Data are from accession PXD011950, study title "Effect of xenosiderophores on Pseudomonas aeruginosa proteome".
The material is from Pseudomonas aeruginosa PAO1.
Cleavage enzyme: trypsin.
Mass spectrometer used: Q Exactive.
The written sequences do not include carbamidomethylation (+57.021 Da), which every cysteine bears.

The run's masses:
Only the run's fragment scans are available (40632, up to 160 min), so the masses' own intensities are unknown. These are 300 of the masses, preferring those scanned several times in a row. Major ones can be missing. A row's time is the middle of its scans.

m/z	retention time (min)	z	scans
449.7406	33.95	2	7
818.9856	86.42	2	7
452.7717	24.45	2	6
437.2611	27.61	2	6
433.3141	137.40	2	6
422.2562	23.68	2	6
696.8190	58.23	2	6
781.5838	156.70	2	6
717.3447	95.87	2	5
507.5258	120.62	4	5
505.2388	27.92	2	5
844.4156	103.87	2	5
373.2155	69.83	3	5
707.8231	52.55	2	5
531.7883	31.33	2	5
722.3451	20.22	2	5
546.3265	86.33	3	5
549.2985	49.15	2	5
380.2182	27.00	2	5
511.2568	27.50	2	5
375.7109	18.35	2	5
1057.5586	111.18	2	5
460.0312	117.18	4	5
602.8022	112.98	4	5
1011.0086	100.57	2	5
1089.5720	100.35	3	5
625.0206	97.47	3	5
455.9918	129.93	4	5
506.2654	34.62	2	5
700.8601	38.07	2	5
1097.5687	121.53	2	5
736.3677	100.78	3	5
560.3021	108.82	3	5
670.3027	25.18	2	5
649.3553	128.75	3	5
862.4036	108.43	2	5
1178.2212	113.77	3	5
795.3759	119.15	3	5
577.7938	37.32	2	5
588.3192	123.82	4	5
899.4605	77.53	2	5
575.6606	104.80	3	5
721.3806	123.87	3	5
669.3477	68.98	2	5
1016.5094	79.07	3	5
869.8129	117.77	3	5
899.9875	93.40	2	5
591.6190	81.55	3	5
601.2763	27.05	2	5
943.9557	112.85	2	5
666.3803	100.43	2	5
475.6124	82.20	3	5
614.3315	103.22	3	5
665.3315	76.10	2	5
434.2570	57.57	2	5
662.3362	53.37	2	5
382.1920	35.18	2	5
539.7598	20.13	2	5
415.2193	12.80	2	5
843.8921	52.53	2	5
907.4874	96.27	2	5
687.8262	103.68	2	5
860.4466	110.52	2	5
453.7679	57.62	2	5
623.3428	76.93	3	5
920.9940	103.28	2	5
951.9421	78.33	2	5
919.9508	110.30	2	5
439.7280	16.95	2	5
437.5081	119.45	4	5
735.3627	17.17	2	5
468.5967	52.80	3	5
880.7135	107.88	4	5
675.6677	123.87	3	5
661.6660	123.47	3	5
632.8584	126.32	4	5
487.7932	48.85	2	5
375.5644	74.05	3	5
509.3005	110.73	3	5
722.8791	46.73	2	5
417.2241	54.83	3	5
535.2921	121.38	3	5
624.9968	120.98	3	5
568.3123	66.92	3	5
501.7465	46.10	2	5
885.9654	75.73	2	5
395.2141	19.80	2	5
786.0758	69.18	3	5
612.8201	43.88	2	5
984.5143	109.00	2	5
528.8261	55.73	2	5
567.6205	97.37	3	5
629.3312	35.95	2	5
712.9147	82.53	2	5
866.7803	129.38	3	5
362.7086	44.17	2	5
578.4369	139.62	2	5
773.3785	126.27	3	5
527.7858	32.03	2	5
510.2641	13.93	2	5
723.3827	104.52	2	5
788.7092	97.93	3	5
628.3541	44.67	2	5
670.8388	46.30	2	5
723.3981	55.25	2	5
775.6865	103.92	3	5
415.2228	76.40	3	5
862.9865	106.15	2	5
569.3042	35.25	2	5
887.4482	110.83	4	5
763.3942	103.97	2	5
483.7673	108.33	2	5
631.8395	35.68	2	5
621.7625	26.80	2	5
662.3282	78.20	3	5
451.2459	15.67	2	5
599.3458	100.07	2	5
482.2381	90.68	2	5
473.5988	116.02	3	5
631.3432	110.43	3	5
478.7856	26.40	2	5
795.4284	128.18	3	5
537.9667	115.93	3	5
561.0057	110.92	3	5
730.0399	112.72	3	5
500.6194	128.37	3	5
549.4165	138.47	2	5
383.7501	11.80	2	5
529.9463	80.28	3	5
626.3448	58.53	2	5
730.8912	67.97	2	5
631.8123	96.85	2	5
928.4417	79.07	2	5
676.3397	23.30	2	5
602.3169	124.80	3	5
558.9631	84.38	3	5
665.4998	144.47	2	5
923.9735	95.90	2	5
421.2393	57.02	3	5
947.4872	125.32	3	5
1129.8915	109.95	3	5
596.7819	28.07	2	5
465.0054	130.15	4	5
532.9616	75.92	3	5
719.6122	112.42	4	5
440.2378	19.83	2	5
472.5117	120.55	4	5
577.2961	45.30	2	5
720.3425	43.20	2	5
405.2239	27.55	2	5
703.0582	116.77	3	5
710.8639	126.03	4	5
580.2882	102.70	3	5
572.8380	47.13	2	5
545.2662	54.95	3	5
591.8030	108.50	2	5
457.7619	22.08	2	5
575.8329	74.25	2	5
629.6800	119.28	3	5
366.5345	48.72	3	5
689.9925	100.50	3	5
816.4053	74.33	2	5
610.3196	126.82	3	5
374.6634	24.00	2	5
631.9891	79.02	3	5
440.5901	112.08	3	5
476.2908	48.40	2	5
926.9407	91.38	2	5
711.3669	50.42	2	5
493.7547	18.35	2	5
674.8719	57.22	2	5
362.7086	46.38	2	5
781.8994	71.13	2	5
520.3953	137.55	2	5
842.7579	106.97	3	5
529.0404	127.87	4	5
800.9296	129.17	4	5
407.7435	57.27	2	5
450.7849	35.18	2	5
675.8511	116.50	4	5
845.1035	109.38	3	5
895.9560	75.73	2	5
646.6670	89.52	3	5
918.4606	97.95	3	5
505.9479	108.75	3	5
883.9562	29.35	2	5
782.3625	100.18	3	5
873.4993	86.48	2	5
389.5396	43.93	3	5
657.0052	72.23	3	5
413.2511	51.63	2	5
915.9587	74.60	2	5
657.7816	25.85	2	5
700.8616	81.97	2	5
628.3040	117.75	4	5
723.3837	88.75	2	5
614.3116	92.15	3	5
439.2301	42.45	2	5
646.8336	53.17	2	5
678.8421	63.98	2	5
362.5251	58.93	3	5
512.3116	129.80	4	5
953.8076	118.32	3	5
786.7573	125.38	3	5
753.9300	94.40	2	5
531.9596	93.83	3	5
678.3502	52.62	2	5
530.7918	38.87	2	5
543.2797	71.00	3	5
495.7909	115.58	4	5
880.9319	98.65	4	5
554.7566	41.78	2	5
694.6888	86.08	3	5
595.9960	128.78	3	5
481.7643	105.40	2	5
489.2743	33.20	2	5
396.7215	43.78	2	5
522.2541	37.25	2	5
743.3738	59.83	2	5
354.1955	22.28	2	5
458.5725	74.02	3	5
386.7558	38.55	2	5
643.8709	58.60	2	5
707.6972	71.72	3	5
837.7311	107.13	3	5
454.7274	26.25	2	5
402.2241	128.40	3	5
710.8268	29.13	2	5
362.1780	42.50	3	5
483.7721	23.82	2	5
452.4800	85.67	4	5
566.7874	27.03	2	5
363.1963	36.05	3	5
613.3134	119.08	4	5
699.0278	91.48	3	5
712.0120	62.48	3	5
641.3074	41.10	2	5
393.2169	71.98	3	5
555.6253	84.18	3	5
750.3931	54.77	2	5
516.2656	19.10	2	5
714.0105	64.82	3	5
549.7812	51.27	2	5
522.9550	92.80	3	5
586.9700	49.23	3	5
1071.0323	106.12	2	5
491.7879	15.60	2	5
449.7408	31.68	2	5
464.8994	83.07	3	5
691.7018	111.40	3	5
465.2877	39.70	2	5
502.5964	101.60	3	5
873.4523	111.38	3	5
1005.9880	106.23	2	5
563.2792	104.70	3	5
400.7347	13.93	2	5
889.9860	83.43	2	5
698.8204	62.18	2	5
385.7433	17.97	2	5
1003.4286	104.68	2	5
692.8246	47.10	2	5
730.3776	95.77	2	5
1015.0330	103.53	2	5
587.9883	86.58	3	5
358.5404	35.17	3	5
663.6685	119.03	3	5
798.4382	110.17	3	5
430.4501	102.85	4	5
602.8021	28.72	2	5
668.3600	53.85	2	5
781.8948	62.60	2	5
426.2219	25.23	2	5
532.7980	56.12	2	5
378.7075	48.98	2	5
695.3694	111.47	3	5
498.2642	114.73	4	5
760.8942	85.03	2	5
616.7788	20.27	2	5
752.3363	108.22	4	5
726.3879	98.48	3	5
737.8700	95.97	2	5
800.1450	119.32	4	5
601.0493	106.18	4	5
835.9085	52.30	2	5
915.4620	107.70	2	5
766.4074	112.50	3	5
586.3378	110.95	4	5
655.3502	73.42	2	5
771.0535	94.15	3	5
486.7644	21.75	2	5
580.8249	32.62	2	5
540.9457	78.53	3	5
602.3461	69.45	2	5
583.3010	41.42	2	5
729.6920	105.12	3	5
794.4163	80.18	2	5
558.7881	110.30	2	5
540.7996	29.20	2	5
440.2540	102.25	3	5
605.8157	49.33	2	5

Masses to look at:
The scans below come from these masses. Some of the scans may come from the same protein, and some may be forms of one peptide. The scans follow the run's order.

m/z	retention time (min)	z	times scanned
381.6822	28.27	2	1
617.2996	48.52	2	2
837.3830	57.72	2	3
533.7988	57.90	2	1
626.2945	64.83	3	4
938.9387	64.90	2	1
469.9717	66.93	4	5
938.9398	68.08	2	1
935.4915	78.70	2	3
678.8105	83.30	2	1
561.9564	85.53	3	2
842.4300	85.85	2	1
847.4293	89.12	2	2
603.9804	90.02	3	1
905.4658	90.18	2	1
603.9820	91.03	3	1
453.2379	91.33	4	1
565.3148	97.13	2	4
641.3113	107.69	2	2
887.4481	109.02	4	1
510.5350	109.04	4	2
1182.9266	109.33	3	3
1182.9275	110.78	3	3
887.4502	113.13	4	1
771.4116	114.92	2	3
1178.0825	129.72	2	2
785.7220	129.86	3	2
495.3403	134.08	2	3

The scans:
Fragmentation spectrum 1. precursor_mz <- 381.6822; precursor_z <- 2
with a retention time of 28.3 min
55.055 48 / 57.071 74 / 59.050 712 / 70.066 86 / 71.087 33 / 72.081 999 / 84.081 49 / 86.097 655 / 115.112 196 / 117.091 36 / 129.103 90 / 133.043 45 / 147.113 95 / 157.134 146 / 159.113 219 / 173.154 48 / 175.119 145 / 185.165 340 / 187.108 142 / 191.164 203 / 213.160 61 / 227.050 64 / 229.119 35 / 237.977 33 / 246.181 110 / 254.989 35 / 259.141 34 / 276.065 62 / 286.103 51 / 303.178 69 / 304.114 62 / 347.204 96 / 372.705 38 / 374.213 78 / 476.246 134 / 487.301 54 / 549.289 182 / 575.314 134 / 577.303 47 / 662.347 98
Peak labels: 175.119 -> y1 | 303.178 -> y3 | 374.213 -> y4 | 487.301 -> y5 | 276.065 -> b2 | 133.043 -> a1 | 86.097 -> imm. L/I
Assignment: CDLAGAR
P(correct): 98%
Protein: Probable cystathionine gamma-lyase (PA0400, Q9I6A0)

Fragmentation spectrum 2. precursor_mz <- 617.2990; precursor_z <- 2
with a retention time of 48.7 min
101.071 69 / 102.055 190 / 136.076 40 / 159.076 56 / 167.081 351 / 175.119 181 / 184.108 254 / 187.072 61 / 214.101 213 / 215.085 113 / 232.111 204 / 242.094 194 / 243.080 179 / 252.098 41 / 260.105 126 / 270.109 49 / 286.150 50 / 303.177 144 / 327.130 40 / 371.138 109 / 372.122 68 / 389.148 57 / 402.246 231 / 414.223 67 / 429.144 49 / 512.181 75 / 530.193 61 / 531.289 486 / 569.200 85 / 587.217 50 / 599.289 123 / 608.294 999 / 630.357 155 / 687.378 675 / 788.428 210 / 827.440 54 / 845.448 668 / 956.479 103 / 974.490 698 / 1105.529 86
Peak labels: 175.119 -> y1 | 303.177 -> y2 | 402.246 -> y3 | 531.289 -> y4 | 630.357 -> y5 | 687.378 -> y6 | 788.428 -> y7 | 845.448 -> y8 | 974.490 -> y9 | 1105.529 -> y10 | 260.105 -> b2 | 389.148 -> b3 | 286.150 -> y2-NH3 | 827.440 -> y8-H2O | 414.223 -> y8-H2O²⁺ | 956.479 -> y9-H2O | 242.094 -> b2-H2O | 243.080 -> b2-NH3 | 371.138 -> b3-H2O | 372.122 -> b3-NH3 | 429.144 -> b4-NH3 | 530.193 -> b5-NH3 | 587.217 -> b6-NH3 | 101.071 -> a1 | 232.111 -> a2 | 608.294 -> prec-H2O²⁺ | 159.076 -> internal-GT | 187.072 -> internal-EG | 102.055 -> imm. E
Assignment: QMEGTGVEVQR
P(correct): 99%
Protein: OmpA-like domain-containing protein (PA0833, Q9I5A7)

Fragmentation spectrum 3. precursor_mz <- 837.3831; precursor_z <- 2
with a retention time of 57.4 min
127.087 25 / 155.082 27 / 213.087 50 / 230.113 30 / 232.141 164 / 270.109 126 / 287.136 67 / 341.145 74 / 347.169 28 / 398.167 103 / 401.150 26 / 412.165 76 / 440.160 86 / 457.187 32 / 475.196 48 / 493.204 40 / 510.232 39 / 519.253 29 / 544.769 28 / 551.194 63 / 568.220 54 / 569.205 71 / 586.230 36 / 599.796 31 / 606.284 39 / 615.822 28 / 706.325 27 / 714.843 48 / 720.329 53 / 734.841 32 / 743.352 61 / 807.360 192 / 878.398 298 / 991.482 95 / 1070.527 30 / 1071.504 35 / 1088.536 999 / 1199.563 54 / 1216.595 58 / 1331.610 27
Peak labels: 232.141 -> y2 | 347.169 -> y3 | 519.253 -> y5 | 606.284 -> y6 | 720.329 -> y7 | 807.360 -> y8 | 878.398 -> y9 | 991.482 -> y10 | 1088.536 -> y11 | 544.769 -> y11²⁺ | 1216.595 -> y12 | 1331.610 -> y13 | 714.843 -> y14²⁺ | 743.352 -> y15²⁺ | 586.230 -> b6 | 1070.527 -> y11-H2O | 1071.504 -> y11-NH3 | 1199.563 -> y12-NH3 | 599.796 -> y12-H2O²⁺ | 706.325 -> y14-NH3²⁺ | 734.841 -> y15-NH3²⁺ | 440.160 -> b5-H2O | 568.220 -> b6-H2O | 569.205 -> b6-NH3 | 127.087 -> internal-GP-CO | 155.082 -> internal-GP | 213.087 -> internal-PD | 270.109 -> internal-GPD | 341.145 -> internal-PDQ | 398.167 -> internal-GPDQ | 401.150 -> internal-MGPD
Assignment: GMGPDQPIASNSTADGR
P(correct): 99%
Protein: OmpA-like domain-containing protein (PA0833, Q9I5A7)

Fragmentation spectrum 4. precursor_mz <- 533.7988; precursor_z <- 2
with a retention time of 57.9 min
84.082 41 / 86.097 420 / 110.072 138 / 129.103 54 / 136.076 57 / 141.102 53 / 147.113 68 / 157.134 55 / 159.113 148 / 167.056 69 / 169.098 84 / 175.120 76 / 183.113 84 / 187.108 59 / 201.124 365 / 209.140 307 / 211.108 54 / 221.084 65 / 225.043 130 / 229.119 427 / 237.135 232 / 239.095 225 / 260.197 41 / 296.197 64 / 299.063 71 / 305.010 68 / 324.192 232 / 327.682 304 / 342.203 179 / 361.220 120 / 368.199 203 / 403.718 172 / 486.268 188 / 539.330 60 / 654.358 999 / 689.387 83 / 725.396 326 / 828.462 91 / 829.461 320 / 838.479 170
Peak labels: 486.268 -> y4 | 654.358 -> y6 | 327.682 -> y6²⁺ | 725.396 -> y7 | 838.479 -> y8 | 229.119 -> b2 | 342.203 -> b3 | 211.108 -> b2-H2O | 324.192 -> b3-H2O | 201.124 -> a2 | 141.102 -> internal-AP-CO | 169.098 -> internal-AP | 86.097 -> imm. L/I
Assignment: EVIAPAPVRD
P(correct): 90%
Protein: DNA translocase FtsK (ftsK, Q9I0M3)

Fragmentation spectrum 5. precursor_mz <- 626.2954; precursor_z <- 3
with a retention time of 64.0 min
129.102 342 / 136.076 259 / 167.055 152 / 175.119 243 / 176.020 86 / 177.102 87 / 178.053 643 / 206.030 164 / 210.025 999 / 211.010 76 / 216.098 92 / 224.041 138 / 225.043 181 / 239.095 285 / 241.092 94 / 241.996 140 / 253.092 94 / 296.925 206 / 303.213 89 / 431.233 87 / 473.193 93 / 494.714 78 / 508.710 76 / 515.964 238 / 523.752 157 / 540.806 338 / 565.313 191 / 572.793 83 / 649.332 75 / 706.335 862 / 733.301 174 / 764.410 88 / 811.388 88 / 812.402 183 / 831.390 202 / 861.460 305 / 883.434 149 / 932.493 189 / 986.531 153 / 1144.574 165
Peak labels: 175.119 -> y1 | 565.313 -> y5 | 764.410 -> y7 | 861.460 -> y8 | 431.233 -> y8²⁺ | 932.493 -> y9 | 1144.574 -> y11 | 572.793 -> y11²⁺ | 831.390 -> y15²⁺ | 216.098 -> b2 | 733.301 -> b6 | 473.193 -> b8²⁺ | 508.710 -> b9²⁺
Assignment: SQHDQHPDAPAQAFATR
P(correct): 90%
Protein: Probable cystathionine gamma-lyase (PA0400, Q9I6A0)

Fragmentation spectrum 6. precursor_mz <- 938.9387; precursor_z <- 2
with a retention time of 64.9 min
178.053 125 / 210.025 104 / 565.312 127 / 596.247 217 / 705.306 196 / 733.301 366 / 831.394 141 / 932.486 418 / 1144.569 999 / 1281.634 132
Same neutral mass as scan 5, at another charge. Shared peaks include that scan's b6, y5, y9, y11 and y15²⁺.
Peak labels: 565.312 -> y5 | 932.486 -> y9 | 1144.569 -> y11 | 1281.634 -> y12 | 831.394 -> y15²⁺ | 596.247 -> b5 | 733.301 -> b6 | 705.306 -> a6
Assignment: SQHDQHPDAPAQAFATR
P(correct): 90%
Protein: Probable cystathionine gamma-lyase (PA0400, Q9I6A0)

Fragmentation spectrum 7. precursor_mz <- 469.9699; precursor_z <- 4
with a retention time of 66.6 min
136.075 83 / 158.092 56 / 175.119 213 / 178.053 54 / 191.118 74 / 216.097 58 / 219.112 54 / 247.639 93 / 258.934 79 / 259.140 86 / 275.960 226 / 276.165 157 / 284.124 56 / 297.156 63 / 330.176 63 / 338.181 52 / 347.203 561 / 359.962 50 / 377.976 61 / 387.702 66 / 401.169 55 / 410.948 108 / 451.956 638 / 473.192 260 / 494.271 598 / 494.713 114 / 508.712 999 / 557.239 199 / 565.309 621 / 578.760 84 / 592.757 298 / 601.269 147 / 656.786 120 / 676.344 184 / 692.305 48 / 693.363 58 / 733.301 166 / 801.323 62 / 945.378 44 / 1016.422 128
Same neutral mass as scan 5, at another charge, but 3 min later. The peaks in common include scan 5's b2, b6, b8²⁺, b9²⁺, y1 and y5.
Peak labels: 175.119 -> y1 | 276.165 -> y2 | 347.203 -> y3 | 494.271 -> y4 | 247.639 -> y4²⁺ | 565.309 -> y5 | 693.363 -> y6 | 216.097 -> b2 | 733.301 -> b6 | 945.378 -> b8 | 473.192 -> b8²⁺ | 1016.422 -> b9 | 508.712 -> b9²⁺ | 557.239 -> b10²⁺ | 592.757 -> b11²⁺ | 656.786 -> b12²⁺ | 692.305 -> b13²⁺ | 158.092 -> y1-NH3 | 259.140 -> y2-NH3 | 330.176 -> y3-NH3 | 676.344 -> y6-NH3 | 338.181 -> y6-H2O²⁺ | 191.118 -> internal-AF-CO | 219.112 -> internal-AF | 284.124 -> internal-PDA | 297.156 -> internal-PAQ
Assignment: SQHDQHPDAPAQAFATR
P(correct): 90%
Protein: Probable cystathionine gamma-lyase (PA0400, Q9I6A0)

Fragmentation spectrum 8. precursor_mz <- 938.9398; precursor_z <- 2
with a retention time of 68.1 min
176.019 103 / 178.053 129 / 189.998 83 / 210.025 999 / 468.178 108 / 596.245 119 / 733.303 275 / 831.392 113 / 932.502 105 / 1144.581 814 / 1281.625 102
The same neutral mass as scan 5, at another charge, but 4 min later. Recurring here: scan 5's b6, y9, y11 and y15²⁺.
Peak labels: 932.502 -> y9 | 1144.581 -> y11 | 1281.625 -> y12 | 831.392 -> y15²⁺ | 468.178 -> b4 | 596.245 -> b5 | 733.303 -> b6
Assignment: SQHDQHPDAPAQAFATR
P(correct): 90%
Protein: Probable cystathionine gamma-lyase (PA0400, Q9I6A0)

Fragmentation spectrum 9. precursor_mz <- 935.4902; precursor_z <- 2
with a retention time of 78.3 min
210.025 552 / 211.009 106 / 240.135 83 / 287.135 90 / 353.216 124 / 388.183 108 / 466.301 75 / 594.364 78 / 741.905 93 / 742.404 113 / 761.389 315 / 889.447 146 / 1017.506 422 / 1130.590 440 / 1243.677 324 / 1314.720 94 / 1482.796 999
Peak labels: 761.389 -> y7 | 889.447 -> y8 | 1017.506 -> y9 | 1130.590 -> y10 | 1243.677 -> y11 | 1314.720 -> y12 | 1482.796 -> y14 | 741.905 -> y14²⁺ | 287.135 -> b3 | 388.183 -> b4 | 240.135 -> internal-PAA | 353.216 -> internal-PAAL | 466.301 -> internal-PAALI | 594.364 -> internal-PAALIQ | 742.404 -> y14²⁺ iso1
Assignment: SAQTPAALIQQGTTAQQR
P(correct): 90%
Protein: Siroheme synthase (cysG, Q9I0M7)

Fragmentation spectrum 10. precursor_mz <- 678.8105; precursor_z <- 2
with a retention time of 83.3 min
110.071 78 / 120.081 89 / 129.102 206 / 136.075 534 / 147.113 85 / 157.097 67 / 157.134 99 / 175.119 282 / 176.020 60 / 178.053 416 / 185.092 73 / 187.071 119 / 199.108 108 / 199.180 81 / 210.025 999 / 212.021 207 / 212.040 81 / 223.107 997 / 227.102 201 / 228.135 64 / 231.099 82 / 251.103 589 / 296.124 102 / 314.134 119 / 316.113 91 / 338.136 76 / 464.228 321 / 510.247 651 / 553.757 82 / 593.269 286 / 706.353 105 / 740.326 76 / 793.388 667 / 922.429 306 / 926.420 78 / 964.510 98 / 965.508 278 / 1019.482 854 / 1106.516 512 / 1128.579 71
Peak labels: 175.119 -> y1 | 464.228 -> y4 | 593.269 -> y5 | 706.353 -> y6 | 793.388 -> y7 | 922.429 -> y8 | 1019.482 -> y9 | 510.247 -> y9²⁺ | 1106.516 -> y10 | 553.757 -> y10²⁺ | 251.103 -> b2 | 338.136 -> b3 | 223.107 -> a2 | 157.097 -> internal-SP-CO | 185.092 -> internal-SP | 199.108 -> internal-PE-CO | 227.102 -> internal-PE | 296.124 -> internal-SPE-H2O | 314.134 -> internal-SPE | 136.075 -> imm. Y
Assignment: SYSPESLEAMSR
P(correct): 99%
Protein: DNA translocase FtsK (ftsK, Q9I0M3)

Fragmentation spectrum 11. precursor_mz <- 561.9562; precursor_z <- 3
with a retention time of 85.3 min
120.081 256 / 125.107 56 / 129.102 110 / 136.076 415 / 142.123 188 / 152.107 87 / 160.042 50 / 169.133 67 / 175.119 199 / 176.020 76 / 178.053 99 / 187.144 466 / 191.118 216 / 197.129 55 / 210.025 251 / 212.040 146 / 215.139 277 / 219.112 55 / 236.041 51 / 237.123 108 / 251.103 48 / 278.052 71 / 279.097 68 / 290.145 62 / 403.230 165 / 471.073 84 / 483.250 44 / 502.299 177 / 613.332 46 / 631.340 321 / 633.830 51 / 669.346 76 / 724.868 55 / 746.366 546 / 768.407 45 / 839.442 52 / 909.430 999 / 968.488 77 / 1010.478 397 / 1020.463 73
Peak labels: 768.407 -> y6 | 839.442 -> y7 | 968.488 -> y8 | 633.830 -> y11²⁺ | 669.346 -> y12²⁺ | 219.112 -> b2 | 129.102 -> y1-H2O | 724.868 -> y13-NH3²⁺ | 191.118 -> a2 | 120.081 -> imm. F | 136.076 -> imm. Y
Assignment: AFQAANLEAYKAQMK
P(correct): 90%
Protein: Type IV pilus inner membrane component PilO (pilO, G3XD51)

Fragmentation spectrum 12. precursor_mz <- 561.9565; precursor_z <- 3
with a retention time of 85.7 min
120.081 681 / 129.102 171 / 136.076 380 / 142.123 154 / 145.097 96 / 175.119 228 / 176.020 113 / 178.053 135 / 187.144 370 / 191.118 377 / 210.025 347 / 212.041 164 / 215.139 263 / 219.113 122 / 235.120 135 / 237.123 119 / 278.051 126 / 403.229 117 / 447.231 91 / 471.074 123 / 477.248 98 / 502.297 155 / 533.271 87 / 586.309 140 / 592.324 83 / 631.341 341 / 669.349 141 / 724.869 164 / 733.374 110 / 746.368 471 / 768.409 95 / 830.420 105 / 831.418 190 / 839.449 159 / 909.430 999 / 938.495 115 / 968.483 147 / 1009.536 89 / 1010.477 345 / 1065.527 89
The same precursor as scan 11 and at about the same time. Recurring here: that scan's b2, y6, y7, y8 and y12²⁺.
Peak labels: 477.248 -> y4 | 768.409 -> y6 | 839.449 -> y7 | 968.483 -> y8 | 669.349 -> y12²⁺ | 733.374 -> y13²⁺ | 219.113 -> b2 | 129.102 -> y1-H2O | 724.869 -> y13-NH3²⁺ | 191.118 -> a2 | 120.081 -> imm. F | 136.076 -> imm. Y
Assignment: AFQAANLEAYKAQMK
P(correct): 90%
Protein: Type IV pilus inner membrane component PilO (pilO, G3XD51)

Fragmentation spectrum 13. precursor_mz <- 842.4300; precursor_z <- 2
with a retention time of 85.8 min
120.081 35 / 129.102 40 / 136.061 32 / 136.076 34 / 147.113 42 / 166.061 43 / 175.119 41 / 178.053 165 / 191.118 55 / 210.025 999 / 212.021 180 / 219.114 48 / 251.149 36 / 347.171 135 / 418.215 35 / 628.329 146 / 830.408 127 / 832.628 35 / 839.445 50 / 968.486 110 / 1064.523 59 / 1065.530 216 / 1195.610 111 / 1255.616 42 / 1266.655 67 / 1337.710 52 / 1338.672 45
The same neutral mass as scan 11, at another charge. The peaks in common include scan 11's b2, y7 and y8.
Peak labels: 147.113 -> y1 | 839.445 -> y7 | 968.486 -> y8 | 1195.610 -> y10 | 1266.655 -> y11 | 1337.710 -> y12 | 219.114 -> b2 | 347.171 -> b3 | 418.215 -> b4 | 129.102 -> y1-H2O | 191.118 -> a2 | 120.081 -> imm. F | 136.076 -> imm. Y
Assignment: AFQAANLEAYKAQMK
P(correct): 99%
Protein: Type IV pilus inner membrane component PilO (pilO, G3XD51)

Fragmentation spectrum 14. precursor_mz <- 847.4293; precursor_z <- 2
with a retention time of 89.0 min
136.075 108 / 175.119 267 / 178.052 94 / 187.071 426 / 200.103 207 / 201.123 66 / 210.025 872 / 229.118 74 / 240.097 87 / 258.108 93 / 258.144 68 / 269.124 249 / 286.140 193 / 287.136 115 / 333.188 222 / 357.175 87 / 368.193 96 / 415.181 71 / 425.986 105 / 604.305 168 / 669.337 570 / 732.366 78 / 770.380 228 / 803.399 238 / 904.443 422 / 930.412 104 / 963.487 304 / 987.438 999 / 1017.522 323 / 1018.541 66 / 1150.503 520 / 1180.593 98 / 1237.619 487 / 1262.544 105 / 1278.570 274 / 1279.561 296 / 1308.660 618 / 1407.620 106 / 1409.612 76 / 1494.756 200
Peak labels: 175.119 -> y1 | 333.188 -> y3 | 604.305 -> y6 | 732.366 -> y7 | 803.399 -> y8 | 904.443 -> y9 | 1017.522 -> y10 | 1180.593 -> y11 | 1237.619 -> y12 | 1308.660 -> y13 | 1494.756 -> y15 | 200.103 -> b2 | 287.136 -> b3 | 269.124 -> b3-H2O | 368.193 -> b4-H2O | 258.144 -> internal-SVA | 136.075 -> imm. Y
Assignment: AQSVAGYLTAQGVDGTR
P(correct): 99%
Protein: OmpA-like domain-containing protein (PA0833, Q9I5A7)

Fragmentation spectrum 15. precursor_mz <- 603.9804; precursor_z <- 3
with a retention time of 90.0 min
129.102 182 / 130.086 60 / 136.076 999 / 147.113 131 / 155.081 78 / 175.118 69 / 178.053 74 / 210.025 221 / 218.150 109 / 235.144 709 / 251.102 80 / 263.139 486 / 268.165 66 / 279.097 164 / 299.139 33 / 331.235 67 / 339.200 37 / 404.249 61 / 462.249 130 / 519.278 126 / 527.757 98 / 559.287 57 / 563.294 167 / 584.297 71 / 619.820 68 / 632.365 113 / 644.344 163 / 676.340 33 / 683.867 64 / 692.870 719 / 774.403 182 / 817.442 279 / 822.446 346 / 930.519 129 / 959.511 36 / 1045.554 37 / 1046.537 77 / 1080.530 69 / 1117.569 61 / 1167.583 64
Peak labels: 147.113 -> y1 | 218.150 -> y2 | 331.235 -> y3 | 822.446 -> y7 | 959.511 -> y8 | 1046.537 -> y9 | 1117.569 -> y10 | 559.287 -> y10²⁺ | 644.344 -> y12²⁺ | 692.870 -> y13²⁺ | 462.249 -> y13³⁺ | 774.403 -> y14²⁺ | 263.139 -> b2 | 129.102 -> y1-H2O | 130.086 -> y1-NH3 | 683.867 -> y13-H2O²⁺ | 235.144 -> a2 | 155.081 -> internal-PG | 268.165 -> internal-PGL | 339.200 -> internal-PGLA | 563.294 -> internal-PGLASH | 676.340 -> internal-PQHELA | 136.076 -> imm. Y
Assignment: VYYPGLASHPQHELAK
P(correct): 99%
Protein: Probable cystathionine gamma-lyase (PA0400, Q9I6A0)

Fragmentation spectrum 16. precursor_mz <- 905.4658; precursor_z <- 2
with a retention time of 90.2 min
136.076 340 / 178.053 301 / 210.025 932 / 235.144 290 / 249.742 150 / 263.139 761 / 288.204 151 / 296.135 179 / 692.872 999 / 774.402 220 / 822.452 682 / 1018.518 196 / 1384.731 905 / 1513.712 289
The same neutral mass as scan 15, at another charge and at about the same time. Recurring here: that scan's b2, y7, y13²⁺ and y14²⁺.
Peak labels: 822.452 -> y7 | 1384.731 -> y13 | 692.872 -> y13²⁺ | 774.402 -> y14²⁺ | 263.139 -> b2 | 235.144 -> a2 | 296.135 -> internal-ASH | 136.076 -> imm. Y
Assignment: VYYPGLASHPQHELAK
P(correct): 60%
Protein: Probable cystathionine gamma-lyase (PA0400, Q9I6A0), if the peptide is right

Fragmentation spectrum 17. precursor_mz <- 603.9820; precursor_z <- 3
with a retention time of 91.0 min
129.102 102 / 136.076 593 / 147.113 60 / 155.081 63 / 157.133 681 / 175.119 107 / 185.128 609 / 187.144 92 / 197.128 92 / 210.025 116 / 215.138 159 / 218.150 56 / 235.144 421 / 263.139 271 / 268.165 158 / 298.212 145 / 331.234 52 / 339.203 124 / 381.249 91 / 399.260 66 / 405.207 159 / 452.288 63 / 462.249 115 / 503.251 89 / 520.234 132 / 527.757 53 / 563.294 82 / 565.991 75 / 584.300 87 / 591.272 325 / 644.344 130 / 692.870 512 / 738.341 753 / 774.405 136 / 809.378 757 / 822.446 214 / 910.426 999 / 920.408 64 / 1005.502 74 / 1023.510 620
The same precursor as scan 15. Shared peaks include that scan's y1, y2, y3, y7, y12²⁺, y13²⁺, y13³⁺ and y14²⁺.
Peak labels: 147.113 -> y1 | 218.150 -> y2 | 331.234 -> y3 | 822.446 -> y7 | 644.344 -> y12²⁺ | 692.870 -> y13²⁺ | 462.249 -> y13³⁺ | 774.405 -> y14²⁺ | 263.139 -> b2 | 129.102 -> y1-H2O | 235.144 -> a2 | 268.165 -> internal-PGL | 339.203 -> internal-PGLA | 563.294 -> internal-PGLASH | 136.076 -> imm. Y
Assignment: VYYPGLASHPQHELAK
P(correct): 90%
Protein: Probable cystathionine gamma-lyase (PA0400, Q9I6A0)
Likely co-fragmented peptide: AILTAFADTER (2+, m/z 604.32): 175.119 -> y1 | 185.128 -> b2 | 298.212 -> b3 | 399.260 -> b4 | 405.207 -> y3 | 520.234 -> y4 | 591.272 -> y5 | 738.341 -> y6 | 809.378 -> y7 | 910.426 -> y8 | 1023.510 -> y9

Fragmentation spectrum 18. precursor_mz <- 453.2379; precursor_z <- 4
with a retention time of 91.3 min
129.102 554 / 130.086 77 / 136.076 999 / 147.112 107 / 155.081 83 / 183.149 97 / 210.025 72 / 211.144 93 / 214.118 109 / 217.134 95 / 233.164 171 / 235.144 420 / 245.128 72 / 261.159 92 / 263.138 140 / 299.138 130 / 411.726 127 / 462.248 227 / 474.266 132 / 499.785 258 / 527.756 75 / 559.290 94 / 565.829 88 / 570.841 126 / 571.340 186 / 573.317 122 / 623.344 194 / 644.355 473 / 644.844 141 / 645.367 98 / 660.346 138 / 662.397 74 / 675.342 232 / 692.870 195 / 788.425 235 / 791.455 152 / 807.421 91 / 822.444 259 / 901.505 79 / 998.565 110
The same neutral mass as scan 17, in a different charge state and at about the same time. The peaks in common include scan 17's b2, y1, y7, y13²⁺ and y13³⁺.
Peak labels: 147.112 -> y1 | 822.444 -> y7 | 411.726 -> y7²⁺ | 559.290 -> y10²⁺ | 692.870 -> y13²⁺ | 462.248 -> y13³⁺ | 263.138 -> b2 | 129.102 -> y1-H2O | 130.086 -> y1-NH3 | 245.128 -> b2-H2O | 675.342 -> b6-H2O | 235.144 -> a2 | 155.081 -> internal-PG | 136.076 -> imm. Y
Assignment: VYYPGLASHPQHELAK
P(correct): 90%
Protein: Probable cystathionine gamma-lyase (PA0400, Q9I6A0)

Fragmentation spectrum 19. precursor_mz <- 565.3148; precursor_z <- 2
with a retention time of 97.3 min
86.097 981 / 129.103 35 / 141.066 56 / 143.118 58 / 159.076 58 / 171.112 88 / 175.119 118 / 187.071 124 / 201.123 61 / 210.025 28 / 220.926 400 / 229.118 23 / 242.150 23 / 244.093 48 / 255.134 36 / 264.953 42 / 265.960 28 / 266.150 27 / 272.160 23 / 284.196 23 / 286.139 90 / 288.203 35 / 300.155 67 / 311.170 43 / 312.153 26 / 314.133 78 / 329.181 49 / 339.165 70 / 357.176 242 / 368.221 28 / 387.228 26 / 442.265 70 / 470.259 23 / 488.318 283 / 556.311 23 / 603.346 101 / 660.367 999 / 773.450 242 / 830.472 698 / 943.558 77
Peak labels: 175.119 -> y1 | 288.203 -> y2 | 488.318 -> y4 | 603.346 -> y5 | 660.367 -> y6 | 773.450 -> y7 | 387.228 -> y7²⁺ | 830.472 -> y8 | 943.558 -> y9 | 187.071 -> b2 | 300.155 -> b3 | 357.176 -> b4 | 470.259 -> b5 | 339.165 -> b4-H2O | 159.076 -> a2 | 272.160 -> a3 | 329.181 -> a4 | 442.265 -> a5 | 556.311 -> prec-H2O²⁺ | 143.118 -> internal-LG-CO | 171.112 -> internal-LG | 201.123 -> internal-SL | 284.196 -> internal-LGI | 286.139 -> internal-IGD | 86.097 -> imm. L/I
Assignment: GELGIGDSLIR
P(correct): 45%
Also possible: ADLGIGDSLIR (45%)
Different peptides fit this precursor.

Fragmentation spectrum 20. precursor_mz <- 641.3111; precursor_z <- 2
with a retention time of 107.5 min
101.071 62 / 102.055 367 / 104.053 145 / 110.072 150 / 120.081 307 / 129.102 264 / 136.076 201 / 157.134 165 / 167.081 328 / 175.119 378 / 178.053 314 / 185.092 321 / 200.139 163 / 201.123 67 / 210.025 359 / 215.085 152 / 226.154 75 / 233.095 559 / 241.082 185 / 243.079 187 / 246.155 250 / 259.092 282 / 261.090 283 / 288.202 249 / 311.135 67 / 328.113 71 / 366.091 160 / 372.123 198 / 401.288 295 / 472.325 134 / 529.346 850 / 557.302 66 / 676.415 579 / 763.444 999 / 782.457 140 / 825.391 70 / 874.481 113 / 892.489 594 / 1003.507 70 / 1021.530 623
Peak labels: 175.119 -> y1 | 288.202 -> y2 | 401.288 -> y3 | 472.325 -> y4 | 529.346 -> y5 | 676.415 -> y6 | 763.444 -> y7 | 892.489 -> y8 | 1021.530 -> y9 | 261.090 -> b2 | 874.481 -> y8-H2O | 243.079 -> b2-H2O | 372.123 -> b3-H2O | 102.055 -> a1 | 233.095 -> a2 | 241.082 -> internal-EE-H2O | 259.092 -> internal-EE | 104.053 -> imm. M | 120.081 -> imm. F
Assignment: EMEESFGALLR
P(correct): 99%
Protein: Type IV pilus inner membrane component PilO (pilO, G3XD51)

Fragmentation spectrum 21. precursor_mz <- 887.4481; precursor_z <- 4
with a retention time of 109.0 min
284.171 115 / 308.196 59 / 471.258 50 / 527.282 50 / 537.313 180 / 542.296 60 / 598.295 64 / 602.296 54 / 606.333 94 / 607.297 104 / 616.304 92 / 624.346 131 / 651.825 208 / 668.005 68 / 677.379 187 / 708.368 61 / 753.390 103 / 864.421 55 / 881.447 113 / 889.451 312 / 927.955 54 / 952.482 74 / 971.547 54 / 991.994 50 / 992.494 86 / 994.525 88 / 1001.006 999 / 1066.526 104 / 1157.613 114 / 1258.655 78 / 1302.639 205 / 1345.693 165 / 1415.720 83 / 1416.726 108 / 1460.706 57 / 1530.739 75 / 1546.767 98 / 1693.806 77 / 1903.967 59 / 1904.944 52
Peak labels: 284.171 -> y2 | 537.313 -> y5 | 624.346 -> y6 | 753.390 -> y7 | 881.447 -> y8 | 994.525 -> y9 | 1258.655 -> y11 | 1345.693 -> y12 | 1530.739 -> y14 | 1693.806 -> y15 | 1903.967 -> y17 | 952.482 -> y17²⁺ | 1001.006 -> y18²⁺ | 1066.526 -> y19²⁺ | 606.333 -> b6 | 677.379 -> b7 | 889.451 -> b9 | 616.304 -> b13²⁺ | 1302.639 -> b14 | 651.825 -> b14²⁺ | 1415.720 -> b15 | 708.368 -> b15²⁺ | 1546.767 -> b16 | 864.421 -> y8-NH3 | 991.994 -> y18-H2O²⁺ | 992.494 -> y18-NH3²⁺ | 607.297 -> b13-H2O²⁺ | 308.196 -> internal-PPI | 471.258 -> internal-PPIY | 527.282 -> internal-PSTGAI | 542.296 -> internal-PPIYA | 1416.726 -> b15 iso1
Assignment: VIHAGQAPDPSTGAIMPPIYANSTYIQESPGVHK
P(correct): 99%
Protein: Probable cystathionine gamma-lyase (PA0400, Q9I6A0)

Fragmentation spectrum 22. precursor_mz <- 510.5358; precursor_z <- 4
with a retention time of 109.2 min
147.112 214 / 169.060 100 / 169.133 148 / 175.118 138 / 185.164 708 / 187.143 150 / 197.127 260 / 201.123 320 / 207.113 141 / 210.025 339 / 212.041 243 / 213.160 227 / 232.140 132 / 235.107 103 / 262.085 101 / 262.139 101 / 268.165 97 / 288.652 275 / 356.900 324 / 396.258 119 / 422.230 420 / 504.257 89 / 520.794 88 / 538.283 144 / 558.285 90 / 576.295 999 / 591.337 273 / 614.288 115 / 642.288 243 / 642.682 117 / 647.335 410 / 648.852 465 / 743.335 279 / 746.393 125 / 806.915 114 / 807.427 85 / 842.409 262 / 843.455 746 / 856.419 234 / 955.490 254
Peak labels: 147.112 -> y1 | 422.230 -> y4 | 576.295 -> y6 | 288.652 -> y6²⁺ | 647.335 -> y7 | 746.393 -> y8 | 843.455 -> y9 | 806.915 -> y15²⁺ | 538.283 -> y15³⁺ | 642.682 -> y18³⁺ | 213.160 -> b2 | 955.490 -> b8 | 558.285 -> y6-H2O | 185.164 -> a2 | 169.133 -> internal-PV-CO | 197.127 -> internal-PV | 201.123 -> internal-VT | 268.165 -> internal-PVA | 396.258 -> internal-KPVA
Assignment: IVTLHDFEIKPVAPGSTSK
P(correct): 99%
Protein: Type IV pilus inner membrane component PilO (pilO, G3XD51)

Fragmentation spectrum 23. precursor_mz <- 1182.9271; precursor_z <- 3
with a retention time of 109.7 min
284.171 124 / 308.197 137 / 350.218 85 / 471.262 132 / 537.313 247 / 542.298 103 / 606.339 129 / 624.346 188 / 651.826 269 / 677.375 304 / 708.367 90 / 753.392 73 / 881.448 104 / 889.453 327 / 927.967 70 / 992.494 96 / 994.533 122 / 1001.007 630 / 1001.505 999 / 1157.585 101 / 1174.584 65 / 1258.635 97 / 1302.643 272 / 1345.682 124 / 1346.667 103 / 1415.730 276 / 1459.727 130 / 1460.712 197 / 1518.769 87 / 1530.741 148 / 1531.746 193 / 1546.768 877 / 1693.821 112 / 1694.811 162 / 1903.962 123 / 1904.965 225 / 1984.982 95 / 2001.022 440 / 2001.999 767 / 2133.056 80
Same neutral mass as scan 21, at another charge. Recurring here: that scan's y8, y9, y11, y12, y14, y15, y17 and y18²⁺.
Peak labels: 284.171 -> y2 | 537.313 -> y5 | 624.346 -> y6 | 753.392 -> y7 | 881.448 -> y8 | 994.533 -> y9 | 1157.585 -> y10 | 1258.635 -> y11 | 1345.682 -> y12 | 1459.727 -> y13 | 1530.741 -> y14 | 1693.821 -> y15 | 1903.962 -> y17 | 2001.022 -> y18 | 1001.007 -> y18²⁺ | 350.218 -> b3 | 606.339 -> b6 | 677.375 -> b7 | 889.453 -> b9 | 1174.584 -> b12 | 1302.643 -> b14 | 651.826 -> b14²⁺ | 1415.730 -> b15 | 708.367 -> b15²⁺ | 1546.768 -> b16 | 992.494 -> y18-NH3²⁺ | 1518.769 -> a16 | 308.197 -> internal-PPI | 471.262 -> internal-PPIY | 542.298 -> internal-PPIYA | 1001.505 -> y18²⁺ iso1 | 1531.746 -> y14 iso1 | 1694.811 -> y15 iso1 | 1904.965 -> y17 iso1
Assignment: VIHAGQAPDPSTGAIMPPIYANSTYIQESPGVHK
P(correct): 99%
Protein: Probable cystathionine gamma-lyase (PA0400, Q9I6A0)

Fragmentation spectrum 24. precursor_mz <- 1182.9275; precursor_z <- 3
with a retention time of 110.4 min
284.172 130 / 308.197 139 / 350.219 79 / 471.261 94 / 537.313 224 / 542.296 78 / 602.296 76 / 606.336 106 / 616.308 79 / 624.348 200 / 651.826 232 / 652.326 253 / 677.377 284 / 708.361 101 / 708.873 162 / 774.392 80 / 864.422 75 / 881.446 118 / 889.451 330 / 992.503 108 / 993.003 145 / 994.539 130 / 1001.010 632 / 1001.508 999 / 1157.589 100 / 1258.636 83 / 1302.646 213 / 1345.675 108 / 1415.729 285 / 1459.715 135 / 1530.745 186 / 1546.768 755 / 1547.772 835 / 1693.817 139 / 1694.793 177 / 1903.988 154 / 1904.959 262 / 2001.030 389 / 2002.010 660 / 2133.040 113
The same precursor as scan 23. The peaks in common include scan 23's y10, y11, y12, y13, y14, y15, y18 and y18²⁺.
Peak labels: 284.172 -> y2 | 537.313 -> y5 | 624.348 -> y6 | 881.446 -> y8 | 994.539 -> y9 | 1157.589 -> y10 | 1258.636 -> y11 | 1345.675 -> y12 | 1459.715 -> y13 | 1530.745 -> y14 | 1693.817 -> y15 | 2001.030 -> y18 | 1001.010 -> y18²⁺ | 350.219 -> b3 | 606.336 -> b6 | 677.377 -> b7 | 889.451 -> b9 | 616.308 -> b13²⁺ | 1302.646 -> b14 | 651.826 -> b14²⁺ | 1415.729 -> b15 | 708.361 -> b15²⁺ | 1546.768 -> b16 | 864.422 -> y8-NH3 | 992.503 -> y18-NH3²⁺ | 308.197 -> internal-PPI | 471.261 -> internal-PPIY | 542.296 -> internal-PPIYA | 652.326 -> b14²⁺ iso1 | 993.003 -> y18-NH3²⁺ iso1 | 1001.508 -> y18²⁺ iso1 | 1547.772 -> b16 iso1
Assignment: VIHAGQAPDPSTGAIMPPIYANSTYIQESPGVHK
P(correct): 99%
Protein: Probable cystathionine gamma-lyase (PA0400, Q9I6A0)

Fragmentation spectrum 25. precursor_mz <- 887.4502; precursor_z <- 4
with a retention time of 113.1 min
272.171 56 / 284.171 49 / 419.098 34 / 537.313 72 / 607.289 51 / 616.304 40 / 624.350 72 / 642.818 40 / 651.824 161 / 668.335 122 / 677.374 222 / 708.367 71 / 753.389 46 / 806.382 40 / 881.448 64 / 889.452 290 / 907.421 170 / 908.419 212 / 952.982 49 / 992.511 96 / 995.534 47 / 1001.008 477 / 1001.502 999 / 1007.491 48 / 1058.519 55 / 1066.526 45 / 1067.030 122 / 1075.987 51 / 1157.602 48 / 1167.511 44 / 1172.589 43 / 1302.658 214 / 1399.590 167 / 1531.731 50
The same precursor as scan 21, but 4 min later. Shared peaks include that scan's b15²⁺, y2, y5, y6, y7, y8, y18²⁺ and y19²⁺.
Peak labels: 284.171 -> y2 | 537.313 -> y5 | 624.350 -> y6 | 753.389 -> y7 | 881.448 -> y8 | 1157.602 -> y10 | 1001.008 -> y18²⁺ | 1066.526 -> y19²⁺ | 677.374 -> b7 | 889.452 -> b9 | 616.304 -> b13²⁺ | 1302.658 -> b14 | 651.824 -> b14²⁺ | 708.367 -> b15²⁺ | 642.818 -> b14-H2O²⁺ | 1001.502 -> y18²⁺ iso1
Assignment: VIHAGQAPDPSTGAIMPPIYANSTYIQESPGVHK
P(correct): 90%
Protein: Probable cystathionine gamma-lyase (PA0400, Q9I6A0)

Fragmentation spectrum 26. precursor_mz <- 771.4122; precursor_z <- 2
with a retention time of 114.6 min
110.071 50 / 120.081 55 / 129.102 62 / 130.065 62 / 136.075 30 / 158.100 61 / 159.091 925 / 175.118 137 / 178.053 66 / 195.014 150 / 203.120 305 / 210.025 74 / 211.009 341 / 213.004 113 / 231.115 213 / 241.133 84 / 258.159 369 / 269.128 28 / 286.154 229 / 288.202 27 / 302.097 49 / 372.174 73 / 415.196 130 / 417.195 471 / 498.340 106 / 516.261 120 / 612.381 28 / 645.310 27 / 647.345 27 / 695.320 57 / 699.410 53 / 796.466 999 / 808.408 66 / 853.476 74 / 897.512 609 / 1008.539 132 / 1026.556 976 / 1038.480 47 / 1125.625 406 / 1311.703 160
Peak labels: 175.118 -> y1 | 288.202 -> y2 | 498.340 -> y4 | 612.381 -> y5 | 699.410 -> y6 | 796.466 -> y7 | 897.512 -> y8 | 1026.556 -> y9 | 1125.625 -> y10 | 1311.703 -> y11 | 231.115 -> b2 | 417.195 -> b3 | 516.261 -> b4 | 645.310 -> b5 | 1008.539 -> y9-H2O | 647.345 -> y11-H2O²⁺ | 203.120 -> a2 | 258.159 -> internal-VW-CO | 286.154 -> internal-VW | 415.196 -> internal-WVE | 159.091 -> imm. W
Assignment: MVWVETPSNPLLR
P(correct): 99%
Protein: Probable cystathionine gamma-lyase (PA0400, Q9I6A0)

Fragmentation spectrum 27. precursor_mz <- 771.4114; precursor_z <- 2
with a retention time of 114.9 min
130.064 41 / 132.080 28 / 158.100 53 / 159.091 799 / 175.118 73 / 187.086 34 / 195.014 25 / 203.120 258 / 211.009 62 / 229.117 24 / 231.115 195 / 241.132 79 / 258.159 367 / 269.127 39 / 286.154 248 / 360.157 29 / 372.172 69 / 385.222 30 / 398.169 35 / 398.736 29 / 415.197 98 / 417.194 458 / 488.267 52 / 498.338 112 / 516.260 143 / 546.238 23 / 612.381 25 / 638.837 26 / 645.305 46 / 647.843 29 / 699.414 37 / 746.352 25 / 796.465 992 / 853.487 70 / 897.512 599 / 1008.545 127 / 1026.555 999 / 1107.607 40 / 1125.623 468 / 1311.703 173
The same precursor as scan 26 and at about the same time. Shared peaks include that scan's y4, y5, y6, y7, y8, y9, y10 and y11.
Peak labels: 175.118 -> y1 | 498.338 -> y4 | 612.381 -> y5 | 699.414 -> y6 | 796.465 -> y7 | 398.736 -> y7²⁺ | 897.512 -> y8 | 1026.555 -> y9 | 1125.623 -> y10 | 1311.703 -> y11 | 231.115 -> b2 | 417.194 -> b3 | 516.260 -> b4 | 645.305 -> b5 | 746.352 -> b6 | 1008.545 -> y9-H2O | 1107.607 -> y10-H2O | 647.843 -> y11-NH3²⁺ | 203.120 -> a2 | 488.267 -> a4 | 229.117 -> internal-VE | 258.159 -> internal-VW-CO | 286.154 -> internal-VW | 385.222 -> internal-VWV | 415.197 -> internal-WVE | 159.091 -> imm. W
Assignment: MVWVETPSNPLLR
P(correct): 99%
Protein: Probable cystathionine gamma-lyase (PA0400, Q9I6A0)

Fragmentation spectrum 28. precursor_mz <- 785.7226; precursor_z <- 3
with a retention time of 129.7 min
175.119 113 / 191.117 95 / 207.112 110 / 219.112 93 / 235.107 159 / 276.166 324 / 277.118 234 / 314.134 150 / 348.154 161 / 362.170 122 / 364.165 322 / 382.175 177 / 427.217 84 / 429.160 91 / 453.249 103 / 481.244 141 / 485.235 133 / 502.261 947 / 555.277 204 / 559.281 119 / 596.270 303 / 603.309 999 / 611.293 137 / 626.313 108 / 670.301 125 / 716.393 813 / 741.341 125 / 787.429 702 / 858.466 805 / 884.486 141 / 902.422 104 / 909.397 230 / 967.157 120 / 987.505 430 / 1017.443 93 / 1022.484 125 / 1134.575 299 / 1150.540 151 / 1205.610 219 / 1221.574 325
Peak labels: 175.119 -> y1 | 276.166 -> y2 | 502.261 -> y4 | 603.309 -> y5 | 716.393 -> y6 | 787.429 -> y7 | 858.466 -> y8 | 987.505 -> y9 | 1134.575 -> y10 | 1205.610 -> y11 | 235.107 -> b2 | 382.175 -> b3 | 481.244 -> b4 | 596.270 -> b5 | 909.397 -> b8 | 1022.484 -> b9 | 1150.540 -> b10 | 1221.574 -> b11 | 485.235 -> y4-NH3 | 559.281 -> y10-NH3²⁺ | 364.165 -> b3-H2O | 207.112 -> a2 | 453.249 -> a4 | 191.117 -> internal-AF-CO | 219.112 -> internal-AF | 277.118 -> internal-FE | 314.134 -> internal-DPT | 348.154 -> internal-AFE | 362.170 -> internal-FVD | 427.217 -> internal-PTDL | 429.160 -> internal-DPTD | 555.277 -> internal-PTDLQ | 626.313 -> internal-PTDLQA
Assignment: FSFVDPTDLQAFEAALTPETR
P(correct): 99%
Protein: Probable cystathionine gamma-lyase (PA0400, Q9I6A0)

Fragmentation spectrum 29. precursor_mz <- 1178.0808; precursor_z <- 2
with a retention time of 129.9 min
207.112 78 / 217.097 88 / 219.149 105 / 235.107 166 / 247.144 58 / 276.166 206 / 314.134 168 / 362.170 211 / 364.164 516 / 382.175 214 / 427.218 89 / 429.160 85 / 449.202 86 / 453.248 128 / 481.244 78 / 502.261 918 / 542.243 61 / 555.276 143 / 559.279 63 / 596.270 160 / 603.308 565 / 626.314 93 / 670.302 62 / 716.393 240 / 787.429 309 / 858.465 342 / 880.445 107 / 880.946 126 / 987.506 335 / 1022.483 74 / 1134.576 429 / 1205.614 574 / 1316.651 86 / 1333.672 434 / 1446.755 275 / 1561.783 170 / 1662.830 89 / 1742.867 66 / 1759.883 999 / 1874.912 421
The same neutral mass as scan 28, at another charge and at about the same time. Recurring here: scan 28's y4, y5, y6, y7, y8, y9, y10 and y11.
Peak labels: 276.166 -> y2 | 502.261 -> y4 | 603.308 -> y5 | 716.393 -> y6 | 787.429 -> y7 | 858.465 -> y8 | 987.506 -> y9 | 1134.576 -> y10 | 1205.614 -> y11 | 1333.672 -> y12 | 1446.755 -> y13 | 1561.783 -> y14 | 1662.830 -> y15 | 1759.883 -> y16 | 880.445 -> y16²⁺ | 1874.912 -> y17 | 235.107 -> b2 | 382.175 -> b3 | 481.244 -> b4 | 596.270 -> b5 | 1022.483 -> b9 | 559.279 -> y10-NH3²⁺ | 1316.651 -> y12-NH3 | 1742.867 -> y16-NH3 | 217.097 -> b2-H2O | 364.164 -> b3-H2O | 207.112 -> a2 | 453.248 -> a4 | 219.149 -> internal-FV-CO | 247.144 -> internal-FV | 314.134 -> internal-DPT | 362.170 -> internal-FVD | 427.218 -> internal-PTDL | 429.160 -> internal-DPTD | 449.202 -> internal-SFVD | 555.276 -> internal-PTDLQ | 626.314 -> internal-PTDLQA | 880.946 -> y16²⁺ iso1
Assignment: FSFVDPTDLQAFEAALTPETR
P(correct): 99%
Protein: Probable cystathionine gamma-lyase (PA0400, Q9I6A0)

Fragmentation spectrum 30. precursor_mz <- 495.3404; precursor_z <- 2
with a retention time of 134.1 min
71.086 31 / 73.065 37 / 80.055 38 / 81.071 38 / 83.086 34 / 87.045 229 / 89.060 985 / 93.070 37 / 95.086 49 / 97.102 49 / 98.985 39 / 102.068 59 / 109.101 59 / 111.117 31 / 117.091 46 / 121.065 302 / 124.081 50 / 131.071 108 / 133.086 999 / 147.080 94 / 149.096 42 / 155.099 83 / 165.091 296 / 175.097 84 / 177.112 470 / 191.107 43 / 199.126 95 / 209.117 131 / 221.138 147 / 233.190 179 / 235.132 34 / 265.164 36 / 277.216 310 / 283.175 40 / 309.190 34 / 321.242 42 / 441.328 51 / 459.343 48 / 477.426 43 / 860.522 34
Peak labels: none made
Assignment: unknown

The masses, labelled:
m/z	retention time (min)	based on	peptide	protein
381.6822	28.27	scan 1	CDLAGAR	Probable cystathionine gamma-lyase (Q9I6A0)
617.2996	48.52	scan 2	QMEGTGVEVQR	OmpA-like domain-containing protein (Q9I5A7)
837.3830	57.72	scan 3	GMGPDQPIASNSTADGR	OmpA-like domain-containing protein (Q9I5A7)
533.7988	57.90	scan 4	EVIAPAPVRD	ftsK
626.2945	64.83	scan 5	SQHDQHPDAPAQAFATR	Probable cystathionine gamma-lyase (Q9I6A0)
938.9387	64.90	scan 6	SQHDQHPDAPAQAFATR	Probable cystathionine gamma-lyase (Q9I6A0)
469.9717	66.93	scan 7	SQHDQHPDAPAQAFATR	Probable cystathionine gamma-lyase (Q9I6A0)
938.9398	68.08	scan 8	SQHDQHPDAPAQAFATR	Probable cystathionine gamma-lyase (Q9I6A0)
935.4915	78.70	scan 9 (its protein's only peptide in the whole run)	SAQTPAALIQQGTTAQQR	cysG (rests on one peptide)
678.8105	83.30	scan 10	SYSPESLEAMSR	ftsK
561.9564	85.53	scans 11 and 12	AFQAANLEAYKAQMK	pilO
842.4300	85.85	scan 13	AFQAANLEAYKAQMK	pilO
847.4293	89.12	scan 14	AQSVAGYLTAQGVDGTR	OmpA-like domain-containing protein (Q9I5A7)
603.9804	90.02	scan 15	VYYPGLASHPQHELAK	Probable cystathionine gamma-lyase (Q9I6A0)
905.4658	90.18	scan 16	VYYPGLASHPQHELAK (uncertain)	Probable cystathionine gamma-lyase (Q9I6A0), if the peptide is right
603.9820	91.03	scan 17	VYYPGLASHPQHELAK	Probable cystathionine gamma-lyase (Q9I6A0)
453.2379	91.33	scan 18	VYYPGLASHPQHELAK	Probable cystathionine gamma-lyase (Q9I6A0)
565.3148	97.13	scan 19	GELGIGDSLIR (only a guess)	-
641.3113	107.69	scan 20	EMEESFGALLR	pilO
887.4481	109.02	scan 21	VIHAGQAPDPSTGAIMPPIYANSTYIQESPGVHK	Probable cystathionine gamma-lyase (Q9I6A0)
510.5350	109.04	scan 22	IVTLHDFEIKPVAPGSTSK	pilO
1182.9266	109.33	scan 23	VIHAGQAPDPSTGAIMPPIYANSTYIQESPGVHK	Probable cystathionine gamma-lyase (Q9I6A0)
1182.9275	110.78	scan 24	VIHAGQAPDPSTGAIMPPIYANSTYIQESPGVHK	Probable cystathionine gamma-lyase (Q9I6A0)
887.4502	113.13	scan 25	VIHAGQAPDPSTGAIMPPIYANSTYIQESPGVHK	Probable cystathionine gamma-lyase (Q9I6A0)
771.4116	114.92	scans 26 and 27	MVWVETPSNPLLR	Probable cystathionine gamma-lyase (Q9I6A0)
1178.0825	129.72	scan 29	FSFVDPTDLQAFEAALTPETR	Probable cystathionine gamma-lyase (Q9I6A0)
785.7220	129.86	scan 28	FSFVDPTDLQAFEAALTPETR	Probable cystathionine gamma-lyase (Q9I6A0)
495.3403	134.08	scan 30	not assigned	-

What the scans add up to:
- Scans 1, 5, 6, 7, 8, 15, 17, 18, 21, 23, 24, 25, 26, 27, 28 and 29: 6 peptides of Probable cystathionine gamma-lyase (PA0400, Q9I6A0). These scans cover residues 2-52, 129-162, 286-301 and 317-323 of its 394 residues. Scan 16 may belong here too.
- Scans 2, 3 and 14: 3 peptides of OmpA-like domain-containing protein (PA0833, Q9I5A7). These scans cover residues 96-106, 174-190 and 195-211 of its 237 residues.
- Scans 4 and 10: 2 peptides of DNA translocase FtsK (ftsK, Q9I0M3). These scans cover residues 330-341 and 802-811 of its 811 residues.
- Scans 11, 12, 13, 20 and 22: 3 peptides of Type IV pilus inner membrane component PilO (pilO, G3XD51). These scans cover residues 76-101 and 170-188 of its 207 residues.